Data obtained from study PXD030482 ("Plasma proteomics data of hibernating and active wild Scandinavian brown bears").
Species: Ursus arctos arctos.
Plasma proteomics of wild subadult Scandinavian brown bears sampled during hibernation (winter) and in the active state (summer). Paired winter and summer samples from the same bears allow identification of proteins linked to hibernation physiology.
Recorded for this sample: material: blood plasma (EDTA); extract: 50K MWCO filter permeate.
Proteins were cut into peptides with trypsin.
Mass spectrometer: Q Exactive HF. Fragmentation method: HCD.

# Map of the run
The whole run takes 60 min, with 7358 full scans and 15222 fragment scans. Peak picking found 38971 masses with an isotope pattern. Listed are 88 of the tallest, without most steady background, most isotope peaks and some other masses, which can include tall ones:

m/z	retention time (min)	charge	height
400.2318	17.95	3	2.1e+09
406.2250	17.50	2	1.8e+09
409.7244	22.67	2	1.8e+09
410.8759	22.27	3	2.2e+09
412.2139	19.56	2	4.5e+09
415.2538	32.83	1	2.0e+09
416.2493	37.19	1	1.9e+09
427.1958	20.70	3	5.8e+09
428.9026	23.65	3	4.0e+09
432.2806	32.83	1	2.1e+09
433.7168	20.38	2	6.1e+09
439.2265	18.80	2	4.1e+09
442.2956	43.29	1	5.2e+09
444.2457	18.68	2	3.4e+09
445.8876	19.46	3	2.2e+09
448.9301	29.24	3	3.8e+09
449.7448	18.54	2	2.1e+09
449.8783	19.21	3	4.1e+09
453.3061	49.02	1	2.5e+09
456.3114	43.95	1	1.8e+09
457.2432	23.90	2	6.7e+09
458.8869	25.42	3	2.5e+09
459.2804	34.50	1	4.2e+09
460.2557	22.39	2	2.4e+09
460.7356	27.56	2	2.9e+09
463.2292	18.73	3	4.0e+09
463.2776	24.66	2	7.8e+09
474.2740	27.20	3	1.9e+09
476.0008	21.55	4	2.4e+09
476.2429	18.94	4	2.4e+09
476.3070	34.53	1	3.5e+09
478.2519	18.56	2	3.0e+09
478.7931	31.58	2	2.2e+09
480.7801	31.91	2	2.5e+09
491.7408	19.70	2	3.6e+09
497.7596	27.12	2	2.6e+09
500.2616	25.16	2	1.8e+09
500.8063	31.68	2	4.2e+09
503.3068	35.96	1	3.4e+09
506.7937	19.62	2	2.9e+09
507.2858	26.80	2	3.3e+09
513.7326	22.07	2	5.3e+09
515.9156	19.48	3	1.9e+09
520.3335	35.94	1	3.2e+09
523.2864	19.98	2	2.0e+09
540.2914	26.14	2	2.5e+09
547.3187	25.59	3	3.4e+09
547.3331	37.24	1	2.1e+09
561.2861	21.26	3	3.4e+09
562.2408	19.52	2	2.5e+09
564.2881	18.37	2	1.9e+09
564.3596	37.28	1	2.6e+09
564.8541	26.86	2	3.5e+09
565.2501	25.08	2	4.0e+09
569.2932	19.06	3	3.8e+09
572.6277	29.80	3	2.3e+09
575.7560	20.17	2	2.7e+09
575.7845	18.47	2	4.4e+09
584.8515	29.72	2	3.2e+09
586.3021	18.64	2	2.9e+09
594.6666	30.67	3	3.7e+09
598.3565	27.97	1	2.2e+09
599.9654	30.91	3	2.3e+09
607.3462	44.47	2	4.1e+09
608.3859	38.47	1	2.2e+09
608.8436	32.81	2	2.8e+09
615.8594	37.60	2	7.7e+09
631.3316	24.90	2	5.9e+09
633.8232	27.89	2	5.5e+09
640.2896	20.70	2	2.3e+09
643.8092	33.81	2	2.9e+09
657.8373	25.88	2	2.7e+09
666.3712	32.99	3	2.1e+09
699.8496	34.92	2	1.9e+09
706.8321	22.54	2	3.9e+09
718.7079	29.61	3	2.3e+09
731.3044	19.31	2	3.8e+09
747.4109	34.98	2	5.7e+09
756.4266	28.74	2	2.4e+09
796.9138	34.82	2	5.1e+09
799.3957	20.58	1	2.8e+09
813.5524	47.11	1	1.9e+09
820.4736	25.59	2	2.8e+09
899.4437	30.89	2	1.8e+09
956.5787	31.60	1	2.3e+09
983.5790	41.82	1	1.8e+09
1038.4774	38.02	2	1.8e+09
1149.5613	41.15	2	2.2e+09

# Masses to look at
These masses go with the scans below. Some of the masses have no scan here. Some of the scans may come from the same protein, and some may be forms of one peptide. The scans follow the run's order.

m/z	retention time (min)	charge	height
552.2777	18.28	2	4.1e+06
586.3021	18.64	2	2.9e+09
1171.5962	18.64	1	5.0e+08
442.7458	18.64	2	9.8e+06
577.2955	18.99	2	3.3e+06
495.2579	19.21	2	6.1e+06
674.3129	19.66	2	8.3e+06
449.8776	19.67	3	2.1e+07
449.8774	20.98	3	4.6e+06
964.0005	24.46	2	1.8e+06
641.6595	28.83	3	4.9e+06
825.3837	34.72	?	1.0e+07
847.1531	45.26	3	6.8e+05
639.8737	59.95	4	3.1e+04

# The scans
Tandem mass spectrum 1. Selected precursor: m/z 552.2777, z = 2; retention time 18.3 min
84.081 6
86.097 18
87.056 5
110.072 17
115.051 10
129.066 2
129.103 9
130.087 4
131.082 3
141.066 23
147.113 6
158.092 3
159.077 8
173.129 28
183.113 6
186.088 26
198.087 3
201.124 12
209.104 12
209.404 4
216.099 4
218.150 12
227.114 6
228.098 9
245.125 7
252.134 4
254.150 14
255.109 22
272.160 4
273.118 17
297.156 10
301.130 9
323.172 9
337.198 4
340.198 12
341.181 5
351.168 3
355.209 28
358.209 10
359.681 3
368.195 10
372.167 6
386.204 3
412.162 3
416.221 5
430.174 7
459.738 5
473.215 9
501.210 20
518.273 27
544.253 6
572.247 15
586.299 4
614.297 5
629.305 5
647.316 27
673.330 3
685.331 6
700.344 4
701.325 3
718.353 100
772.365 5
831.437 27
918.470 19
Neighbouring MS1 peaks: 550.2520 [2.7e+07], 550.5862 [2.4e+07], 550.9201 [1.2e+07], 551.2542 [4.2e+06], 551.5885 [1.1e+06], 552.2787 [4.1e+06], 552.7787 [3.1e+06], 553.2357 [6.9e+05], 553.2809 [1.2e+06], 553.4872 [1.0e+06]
Assigned peaks: 147.113 is y1 | 218.150 is y2 | 355.209 is y3 | 518.273 is y4 | 647.316 is y5 | 718.353 is y6 | 359.681 is y6++ | 831.437 is y7 | 416.221 is y7++ | 918.470 is y8 | 459.738 is y8++ | 115.051 is b2 | 186.088 is b3 | 273.118 is b4 | 386.204 is b5 | 129.103 is y1-H2O | 130.087 is y1-NH3 | 201.124 is y2-NH3 | 337.198 is y3-H2O | 629.305 is y5-H2O | 700.344 is y6-H2O | 701.325 is y6-NH3 | 351.168 is y6-NH3++ | 255.109 is b4-H2O | 368.195 is b5-H2O | 87.056 is a2 | 158.092 is a3 | 245.125 is a4 | 358.209 is a5 | 129.066 is int. GA | 131.082 is int. AS-CO | 141.066 is int. AS-H2O | 159.077 is int. AS | 198.087 is int. GAS-H2O | 209.104 is int. HA | 216.099 is int. GAS | 254.150 is int. ASL-H2O | 272.160 is int. ASL | 301.130 is int. YH | 372.167 is int. YHA | 412.162 is int. EYH-H2O | 430.174 is int. EYH | 501.210 is int. AEYH | 84.081 is imm. K-NH3 | 86.097 is imm. L/I | 110.072 is imm. H
Rank 1: GGASLAEYHAK (confident)
From: Apolipoprotein A-I (APOA1, A0A452S0P0, Ursus americanus)

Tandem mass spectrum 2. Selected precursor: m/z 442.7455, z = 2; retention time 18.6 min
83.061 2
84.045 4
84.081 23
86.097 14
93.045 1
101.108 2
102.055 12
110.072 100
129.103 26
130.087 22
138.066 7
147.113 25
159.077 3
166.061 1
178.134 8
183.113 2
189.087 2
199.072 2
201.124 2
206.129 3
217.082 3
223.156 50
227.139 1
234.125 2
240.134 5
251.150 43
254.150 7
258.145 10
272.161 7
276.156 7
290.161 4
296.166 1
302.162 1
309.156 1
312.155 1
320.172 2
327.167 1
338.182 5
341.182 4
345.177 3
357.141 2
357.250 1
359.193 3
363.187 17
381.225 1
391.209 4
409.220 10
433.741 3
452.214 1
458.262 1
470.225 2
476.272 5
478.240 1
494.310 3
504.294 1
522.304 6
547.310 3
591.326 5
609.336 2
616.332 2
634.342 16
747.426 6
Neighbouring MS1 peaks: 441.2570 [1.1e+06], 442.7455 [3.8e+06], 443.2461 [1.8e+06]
Assigned peaks: 147.113 is y1 | 276.156 is y2 | 363.187 is y3 | 476.272 is y4 | 547.310 is y5 | 634.342 is y6 | 747.426 is y7 | 251.150 is b2 | 338.182 is b3 | 409.220 is b4 | 522.304 is b5 | 609.336 is b6 | 129.103 is y1-H2O | 130.087 is y1-NH3 | 258.145 is y2-H2O | 345.177 is y3-H2O | 458.262 is y4-H2O | 616.332 is y6-H2O | 320.172 is b3-H2O | 391.209 is b4-H2O | 504.294 is b5-H2O | 591.326 is b6-H2O | 296.166 is b6-H2O++ | 223.156 is a2 | 381.225 is a4 | 494.310 is a5 | 433.741 is parent-H2O++ | 159.077 is int. SA | 183.113 is int. LS-H2O | 189.087 is int. SE-CO | 199.072 is int. SE-H2O | 201.124 is int. LS | 217.082 is int. SE | 254.150 is int. LSA-H2O | 272.161 is int. LSA | 359.193 is int. SALS | 84.045 is imm. E-H2O | 84.081 is imm. K-NH3 | 86.097 is imm. L/I | 101.108 is imm. K | 102.055 is imm. E | 110.072 is imm. H
Rank 1: HLSALSEK (confident)
From: Apolipoprotein A-I (APOA1, A0A452S0P0, Ursus americanus)

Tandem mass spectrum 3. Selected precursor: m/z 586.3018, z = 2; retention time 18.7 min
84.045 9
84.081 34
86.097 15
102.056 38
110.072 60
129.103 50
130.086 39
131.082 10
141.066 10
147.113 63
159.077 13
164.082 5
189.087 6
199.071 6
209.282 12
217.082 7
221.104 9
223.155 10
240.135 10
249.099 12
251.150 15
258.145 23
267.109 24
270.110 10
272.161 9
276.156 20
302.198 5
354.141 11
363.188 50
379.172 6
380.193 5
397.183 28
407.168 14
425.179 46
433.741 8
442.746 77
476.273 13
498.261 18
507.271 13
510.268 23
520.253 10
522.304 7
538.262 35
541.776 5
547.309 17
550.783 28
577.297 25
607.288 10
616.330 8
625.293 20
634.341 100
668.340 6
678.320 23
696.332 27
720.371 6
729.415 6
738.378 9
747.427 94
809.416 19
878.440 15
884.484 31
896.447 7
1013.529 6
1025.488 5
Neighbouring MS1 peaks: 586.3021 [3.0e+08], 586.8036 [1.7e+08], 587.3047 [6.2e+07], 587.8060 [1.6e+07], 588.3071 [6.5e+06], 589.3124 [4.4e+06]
Relative to scan 2, the neutral mass is about 287.11 Da heavier. The two peak together, so the shorter may have broken off the longer in the ion source. Shared peaks include scan 2's y1, y2, y3, y4, y5, y6 and y7. Moved by the same mass: scan 2's b2 to 538.262 (b5 here), b3 to 625.293 (b6 here), b4 to 696.332 (b7 here), b5 to 809.416 (b8 here), b6 to 896.447 (b9 here).
Assigned peaks: 147.113 is y1 | 276.156 is y2 | 363.188 is y3 | 476.273 is y4 | 547.309 is y5 | 634.341 is y6 | 747.427 is y7 | 884.484 is y8 | 442.746 is y8++ | 1013.529 is y9 | 507.271 is y9++ | 550.783 is y10++ | 159.077 is b2 | 425.179 is b4 | 538.262 is b5 | 625.293 is b6 | 696.332 is b7 | 809.416 is b8 | 896.447 is b9 | 1025.488 is b10 | 129.103 is y1-H2O | 130.086 is y1-NH3 | 258.145 is y2-H2O | 616.330 is y6-H2O | 729.415 is y7-H2O | 433.741 is y8-H2O++ | 498.261 is y9-H2O++ | 541.776 is y10-H2O++ | 141.066 is b2-H2O | 270.110 is b3-H2O | 407.168 is b4-H2O | 520.253 is b5-H2O | 607.288 is b6-H2O | 678.320 is b7-H2O | 878.440 is b9-H2O | 131.082 is a2 | 397.183 is a4 | 510.268 is a5 | 668.340 is a7 | 577.297 is parent-H2O++ | 189.087 is int. SE-CO | 199.071 is int. SE-H2O | 217.082 is int. SE | 223.155 is int. HL-CO | 249.099 is int. EH-H2O | 251.150 is int. HL | 267.109 is int. EH | 272.161 is int. LSA | 354.141 is int. SEH | 380.193 is int. EHL | 84.045 is imm. E-H2O | 84.081 is imm. K-NH3 | 86.097 is imm. L/I | 102.056 is imm. E | 110.072 is imm. H
Rank 1: ASEHLSALSEK (confident)
From: Apolipoprotein A-I (APOA1, A0A452S0P0, Ursus americanus)

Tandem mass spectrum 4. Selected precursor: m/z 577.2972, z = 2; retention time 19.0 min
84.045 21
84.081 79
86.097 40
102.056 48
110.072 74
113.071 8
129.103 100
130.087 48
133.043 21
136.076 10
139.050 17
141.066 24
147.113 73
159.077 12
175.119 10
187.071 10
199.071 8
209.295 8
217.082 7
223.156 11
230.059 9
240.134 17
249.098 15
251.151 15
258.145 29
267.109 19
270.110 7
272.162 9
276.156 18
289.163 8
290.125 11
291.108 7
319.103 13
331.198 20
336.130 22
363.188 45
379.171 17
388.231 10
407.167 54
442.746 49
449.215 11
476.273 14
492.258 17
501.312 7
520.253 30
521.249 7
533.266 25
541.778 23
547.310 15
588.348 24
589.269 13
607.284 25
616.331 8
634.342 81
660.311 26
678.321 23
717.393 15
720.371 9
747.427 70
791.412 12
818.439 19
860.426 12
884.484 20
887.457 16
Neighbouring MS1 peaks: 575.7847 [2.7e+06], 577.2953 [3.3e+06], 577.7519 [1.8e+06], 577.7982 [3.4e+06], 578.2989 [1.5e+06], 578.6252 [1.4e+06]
Relative to scan 3, this peptide measures about 18.01 Da lighter. The peaks in common include scan 3's y2, y3, y4, y5, y6, y7, y8 and y8++. Moved by the same mass: scan 3's b4 to 407.167, b5 to 520.253, b6 to 607.284, b7 to 678.321, b8 to 791.412.
Assigned peaks: 147.113 is y1 | 276.156 is y2 | 363.188 is y3 | 476.273 is y4 | 547.310 is y5 | 634.342 is y6 | 747.427 is y7 | 884.484 is y8 | 442.746 is y8++ | 541.778 is y10++ | 159.077 is b2 | 270.110 is b3 | 407.167 is b4 | 520.253 is b5 | 607.284 is b6 | 678.321 is b7 | 791.412 is b8 | 129.103 is y1-H2O | 130.087 is y1-NH3 | 258.145 is y2-H2O | 616.331 is y6-H2O | 533.266 is y10-NH3++ | 141.066 is b2-H2O | 589.269 is b6-H2O | 660.311 is b7-H2O | 860.426 is b9-H2O | 379.171 is a4 | 492.258 is a5 | 199.071 is int. SE(-h2o) | 217.082 is int. SE | 223.156 is int. HL-CO | 249.098 is int. E(-h2o)H | 251.151 is int. HL | 272.162 is int. LSA | 336.130 is int. SE(-h2o)H | 449.215 is int. SE(-h2o)HL | 84.045 is imm. E-H2O | 84.081 is imm. K-NH3 | 86.097 is imm. L/I | 102.056 is imm. E | 110.072 is imm. H
Rank 1: ASE(-h2o)HLSALSEK (possible); else AS(-h2o)EHLSALSEK (unlikely)
From: Apolipoprotein A-I (APOA1, A0A452S0P0, Ursus americanus)

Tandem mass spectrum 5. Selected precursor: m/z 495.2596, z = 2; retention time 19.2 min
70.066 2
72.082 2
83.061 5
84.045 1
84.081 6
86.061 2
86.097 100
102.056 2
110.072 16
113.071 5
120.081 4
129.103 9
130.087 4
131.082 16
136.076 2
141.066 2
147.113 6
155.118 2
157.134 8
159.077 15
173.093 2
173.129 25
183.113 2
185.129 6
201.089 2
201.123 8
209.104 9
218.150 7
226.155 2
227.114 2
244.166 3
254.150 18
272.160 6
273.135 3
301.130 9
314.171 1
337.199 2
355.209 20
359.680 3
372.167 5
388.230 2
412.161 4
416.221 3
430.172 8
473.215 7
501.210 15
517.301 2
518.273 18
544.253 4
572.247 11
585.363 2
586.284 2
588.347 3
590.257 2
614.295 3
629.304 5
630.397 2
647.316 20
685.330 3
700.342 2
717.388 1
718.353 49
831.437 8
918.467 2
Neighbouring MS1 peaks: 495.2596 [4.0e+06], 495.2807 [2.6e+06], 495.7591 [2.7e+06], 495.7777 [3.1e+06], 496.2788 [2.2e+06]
Relative to scan 1, the neutral mass is about 114.04 Da lighter. The peaks in common include that scan's y3, y4, y5, y6, y6++, y7, y7++ and y8. Moved by the same mass: scan 1's b4 to 159.077 (b2 here), b5 to 272.160 (b3 here).
Assigned peaks: 147.113 is y1 | 218.150 is y2 | 355.209 is y3 | 518.273 is y4 | 647.316 is y5 | 718.353 is y6 | 359.680 is y6++ | 831.437 is y7 | 416.221 is y7++ | 918.467 is y8 | 159.077 is b2 | 272.160 is b3 | 129.103 is y1-H2O | 130.087 is y1-NH3 | 201.123 is y2-NH3 | 337.199 is y3-H2O | 629.304 is y5-H2O | 700.342 is y6-H2O | 141.066 is b2-H2O | 254.150 is b3-H2O | 131.082 is a2 | 244.166 is a3 | 157.134 is int. LA-CO | 173.093 is int. AE-CO | 185.129 is int. LA | 201.089 is int. AE | 209.104 is int. HA | 273.135 is int. YH-CO | 301.130 is int. YH | 314.171 is int. LAE | 372.167 is int. YHA | 412.161 is int. EYH-H2O | 430.172 is int. EYH | 501.210 is int. AEYH | 84.045 is imm. E-H2O | 84.081 is imm. K-NH3 | 86.097 is imm. L/I | 102.056 is imm. E | 110.072 is imm. H | 136.076 is imm. Y
Rank 1: ASLAEYHAK (probable)
From: Apolipoprotein A-I (APOA1, A0A452S0P0, Ursus americanus)

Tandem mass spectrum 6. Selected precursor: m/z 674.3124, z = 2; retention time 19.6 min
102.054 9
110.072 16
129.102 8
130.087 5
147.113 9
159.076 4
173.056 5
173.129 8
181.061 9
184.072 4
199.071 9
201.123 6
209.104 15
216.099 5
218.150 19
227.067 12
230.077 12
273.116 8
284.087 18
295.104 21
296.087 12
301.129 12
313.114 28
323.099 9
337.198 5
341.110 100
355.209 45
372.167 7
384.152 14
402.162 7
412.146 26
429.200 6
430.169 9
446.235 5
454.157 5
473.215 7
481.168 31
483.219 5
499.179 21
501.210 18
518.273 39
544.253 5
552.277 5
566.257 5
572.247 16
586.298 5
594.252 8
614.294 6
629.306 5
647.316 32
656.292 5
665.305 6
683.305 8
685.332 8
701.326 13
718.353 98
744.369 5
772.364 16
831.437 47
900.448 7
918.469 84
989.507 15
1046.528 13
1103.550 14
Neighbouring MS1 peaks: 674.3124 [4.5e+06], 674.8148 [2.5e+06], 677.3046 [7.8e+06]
Compared with scan 1, the neutral mass is about 244.07 Da heavier. Recurring here: scan 1's y1, y2, y3, y4, y5, y6, y7 and y8.
Assigned peaks: 147.113 is y1 | 218.150 is y2 | 355.209 is y3 | 518.273 is y4 | 647.316 is y5 | 718.353 is y6 | 831.437 is y7 | 918.469 is y8 | 989.507 is y9 | 1046.528 is y10 | 1103.550 is y11 | 552.277 is y11++ | 129.102 is y1-H2O | 130.087 is y1-NH3 | 201.123 is y2-NH3 | 337.198 is y3-H2O | 629.306 is y5-H2O | 701.326 is y6-NH3 | 227.067 is b2-H2O | 284.087 is b3-H2O | 341.110 is b4-H2O | 412.146 is b5-H2O | 499.179 is b6-H2O | 683.305 is b8-H2O | 102.054 is a1 | 665.305 is parent-H2O++ | 159.076 is int. AS | 173.056 is int. DG | 209.104 is int. HA | 216.099 is int. GAS | 230.077 is int. DGG | 301.129 is int. YH | 372.167 is int. YHA | 430.169 is int. EYH | 501.210 is int. AEYH | 110.072 is imm. H
Rank 1: EDGGASLAEYHAK (confident)
From: Apolipoprotein A-I (APOA1, A0A452S0P0, Ursus americanus)

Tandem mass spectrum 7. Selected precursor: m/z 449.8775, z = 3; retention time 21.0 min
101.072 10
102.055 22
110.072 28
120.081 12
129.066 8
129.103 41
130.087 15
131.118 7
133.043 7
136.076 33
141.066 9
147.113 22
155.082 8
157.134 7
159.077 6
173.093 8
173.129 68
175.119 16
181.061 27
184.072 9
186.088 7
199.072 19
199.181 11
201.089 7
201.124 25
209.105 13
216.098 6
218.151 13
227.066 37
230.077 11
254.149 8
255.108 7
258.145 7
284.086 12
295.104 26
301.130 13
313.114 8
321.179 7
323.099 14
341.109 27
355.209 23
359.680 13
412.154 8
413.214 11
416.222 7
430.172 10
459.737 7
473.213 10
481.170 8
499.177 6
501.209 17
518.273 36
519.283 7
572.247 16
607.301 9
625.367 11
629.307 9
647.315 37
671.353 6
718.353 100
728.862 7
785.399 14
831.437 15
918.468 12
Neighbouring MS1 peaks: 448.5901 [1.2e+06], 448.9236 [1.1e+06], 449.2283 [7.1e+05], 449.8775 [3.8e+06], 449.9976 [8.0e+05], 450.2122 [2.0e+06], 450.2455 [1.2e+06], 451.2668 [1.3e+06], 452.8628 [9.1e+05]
Same neutral mass as scan 6, in a different charge state. The peaks in common include scan 6's y1, y2, y3, y4, y5, y6, y7 and y8.
Assigned peaks: 147.113 is y1 | 218.151 is y2 | 355.209 is y3 | 518.273 is y4 | 647.315 is y5 | 718.353 is y6 | 359.680 is y6++ | 831.437 is y7 | 416.222 is y7++ | 918.468 is y8 | 459.737 is y8++ | 129.103 is y1-H2O | 130.087 is y1-NH3 | 201.124 is y2-NH3 | 629.307 is y5-H2O | 227.066 is b2-H2O | 284.086 is b3-H2O | 341.109 is b4-H2O | 499.177 is b6-H2O | 102.055 is a1 | 101.072 is int. GA-CO | 129.066 is int. GA | 141.066 is int. AS-H2O | 159.077 is int. AS | 173.093 is int. AE-CO | 186.088 is int. GGA | 201.089 is int. AE | 209.105 is int. HA | 216.098 is int. GAS | 230.077 is int. DGG | 301.130 is int. YH | 430.172 is int. EYH | 501.209 is int. AEYH | 110.072 is imm. H | 136.076 is imm. Y
Rank 1: EDGGASLAEYHAK (confident)
From: Apolipoprotein A-I (APOA1, A0A452S0P0, Ursus americanus)

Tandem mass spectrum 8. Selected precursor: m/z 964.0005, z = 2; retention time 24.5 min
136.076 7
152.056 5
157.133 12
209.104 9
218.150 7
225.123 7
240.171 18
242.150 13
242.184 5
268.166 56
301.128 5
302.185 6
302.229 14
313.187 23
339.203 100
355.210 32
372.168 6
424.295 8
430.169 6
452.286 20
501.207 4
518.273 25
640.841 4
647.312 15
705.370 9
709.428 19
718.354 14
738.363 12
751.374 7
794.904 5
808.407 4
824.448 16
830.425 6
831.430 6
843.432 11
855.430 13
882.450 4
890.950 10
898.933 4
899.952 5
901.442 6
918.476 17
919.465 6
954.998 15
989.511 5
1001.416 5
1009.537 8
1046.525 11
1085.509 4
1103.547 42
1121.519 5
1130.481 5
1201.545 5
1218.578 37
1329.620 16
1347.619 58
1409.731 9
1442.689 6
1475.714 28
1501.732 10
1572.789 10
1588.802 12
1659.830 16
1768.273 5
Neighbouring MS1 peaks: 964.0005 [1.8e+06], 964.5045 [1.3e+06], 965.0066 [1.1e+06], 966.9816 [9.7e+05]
Relative to scan 7, the neutral mass is about 579.38 Da heavier. Shared peaks include scan 7's y2, y3, y4, y5, y6, y7 and y8.
Assigned peaks: 218.150 is y2 | 355.210 is y3 | 518.273 is y4 | 647.312 is y5 | 718.354 is y6 | 831.430 is y7 | 918.476 is y8 | 989.511 is y9 | 1046.525 is y10 | 1103.547 is y11 | 1218.578 is y12 | 1347.619 is y13 | 1475.714 is y14 | 738.363 is y14++ | 1588.802 is y15 | 794.904 is y15++ | 1659.830 is y16 | 830.425 is y16++ | 268.166 is b2 | 339.203 is b3 | 452.286 is b4 | 709.428 is b6 | 824.448 is b7 | 1009.537 is b10 | 640.841 is b13++ | 1409.731 is b14 | 705.370 is b14++ | 1572.789 is b15 | 855.430 is b16++ | 890.950 is b17++ | 901.442 is y8-NH3 | 1201.545 is y12-NH3 | 1329.620 is y13-H2O | 240.171 is a2 | 424.295 is a4 | 954.998 is parent-H2O++ | 209.104 is int. HA | 301.128 is int. YH | 313.187 is int. QAL | 372.168 is int. YHA | 430.169 is int. EYH | 501.207 is int. AEYH | 136.076 is imm. Y
Rank 1: (+26)-LQALKEDGGASLAEYHAK (probable)
From: Apolipoprotein A-I (APOA1, A0A452S0P0, Ursus americanus)

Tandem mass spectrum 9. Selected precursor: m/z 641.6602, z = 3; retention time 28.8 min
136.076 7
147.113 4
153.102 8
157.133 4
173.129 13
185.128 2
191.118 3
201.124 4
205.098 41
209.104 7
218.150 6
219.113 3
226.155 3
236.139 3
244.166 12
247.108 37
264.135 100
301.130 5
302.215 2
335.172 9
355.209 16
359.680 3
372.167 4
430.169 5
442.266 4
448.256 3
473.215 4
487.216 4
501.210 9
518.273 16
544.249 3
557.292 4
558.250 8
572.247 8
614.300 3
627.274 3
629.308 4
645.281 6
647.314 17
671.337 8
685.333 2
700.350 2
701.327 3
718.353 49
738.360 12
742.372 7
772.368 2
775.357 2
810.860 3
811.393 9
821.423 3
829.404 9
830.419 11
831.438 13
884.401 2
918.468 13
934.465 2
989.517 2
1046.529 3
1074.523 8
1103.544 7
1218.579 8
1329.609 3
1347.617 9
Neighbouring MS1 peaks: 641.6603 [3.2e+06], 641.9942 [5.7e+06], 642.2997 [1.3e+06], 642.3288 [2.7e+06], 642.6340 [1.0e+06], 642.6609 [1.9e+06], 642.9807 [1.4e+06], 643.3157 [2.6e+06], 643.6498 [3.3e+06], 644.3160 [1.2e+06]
Assigned peaks: none
Rank 1: no reliable match

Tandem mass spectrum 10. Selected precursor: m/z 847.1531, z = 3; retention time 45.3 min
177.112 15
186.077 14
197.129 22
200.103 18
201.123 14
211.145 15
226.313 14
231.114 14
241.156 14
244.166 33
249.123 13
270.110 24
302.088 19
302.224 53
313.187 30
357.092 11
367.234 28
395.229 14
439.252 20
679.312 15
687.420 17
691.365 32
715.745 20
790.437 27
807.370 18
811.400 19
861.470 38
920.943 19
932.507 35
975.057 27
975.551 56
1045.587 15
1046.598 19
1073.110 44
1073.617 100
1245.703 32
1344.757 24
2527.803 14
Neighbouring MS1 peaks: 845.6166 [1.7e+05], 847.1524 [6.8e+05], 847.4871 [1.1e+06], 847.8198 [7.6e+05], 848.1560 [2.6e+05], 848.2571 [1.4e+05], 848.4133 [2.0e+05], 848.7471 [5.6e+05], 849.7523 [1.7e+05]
Assigned peaks: 691.365 is y6 | 790.437 is y7 | 861.470 is y8 | 932.507 is y9 | 1045.587 is y10 | 1245.703 is y12 | 1344.757 is y13 | 975.057 is y18++ | 1073.110 is y20++ | 395.229 is b4 | 687.420 is b7-NH3 | 367.234 is a4 | 439.252 is int. PVLE | 975.551 is y18++ 13C | 1046.598 is y10 13C | 1073.617 is y20++ 13C
Rank 1: (pyro)-QGLLPVLESFKVSLLAAVDEATKK (probable)
From: Apolipoprotein A-I (APOA1, A0A452S0P0, Ursus americanus)

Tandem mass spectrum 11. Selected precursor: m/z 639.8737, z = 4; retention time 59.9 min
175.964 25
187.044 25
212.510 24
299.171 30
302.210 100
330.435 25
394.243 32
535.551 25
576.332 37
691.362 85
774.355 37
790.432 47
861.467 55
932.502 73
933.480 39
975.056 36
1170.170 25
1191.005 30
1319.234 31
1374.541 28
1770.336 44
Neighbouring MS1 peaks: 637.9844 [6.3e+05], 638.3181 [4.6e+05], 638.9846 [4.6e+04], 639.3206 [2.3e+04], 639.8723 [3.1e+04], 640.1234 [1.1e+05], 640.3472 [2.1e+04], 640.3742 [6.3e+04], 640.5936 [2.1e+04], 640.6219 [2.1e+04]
Relative to scan 10, this peptide measures about 17.03 Da heavier. Recurring here: that scan's y6, y7, y8, y9 and y18++.
Assigned peaks: 576.332 is y5 | 691.362 is y6 | 790.432 is y7 | 861.467 is y8 | 932.502 is y9 | 975.056 is y18++ | 299.171 is b3 | 394.243 is b4-H2O
Rank 1: QGLLPVLESFKVSLLAAVDEATKK (probable)
From: Apolipoprotein A-I (APOA1, A0A452S0P0, Ursus americanus)

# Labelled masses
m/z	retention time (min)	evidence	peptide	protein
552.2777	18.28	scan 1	GGASLAEYHAK	APOA1
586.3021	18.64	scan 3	ASEHLSALSEK	APOA1
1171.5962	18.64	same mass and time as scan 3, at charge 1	ASEHLSALSEK	APOA1
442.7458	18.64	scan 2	HLSALSEK	APOA1
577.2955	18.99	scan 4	ASE(-h2o)HLSALSEK (site uncertain)	APOA1
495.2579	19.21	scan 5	ASLAEYHAK	APOA1
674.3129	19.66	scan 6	EDGGASLAEYHAK	APOA1
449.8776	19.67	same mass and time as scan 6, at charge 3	EDGGASLAEYHAK	APOA1
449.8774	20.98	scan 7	EDGGASLAEYHAK	APOA1
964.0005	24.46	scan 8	(+26)-LQALKEDGGASLAEYHAK	APOA1
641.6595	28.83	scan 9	unknown	-
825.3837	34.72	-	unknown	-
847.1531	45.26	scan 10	(pyro)-QGLLPVLESFKVSLLAAVDEATKK	APOA1
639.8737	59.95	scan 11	QGLLPVLESFKVSLLAAVDEATKK	APOA1

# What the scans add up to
- Scans 1, 2, 3, 4, 5, 6, 7, 8, 10 and 11: 7 peptides of Apolipoprotein A-I (APOA1, A0A452S0P0, Ursus americanus). These scans cover residues 201-229 and 239-262 of its 266 residues.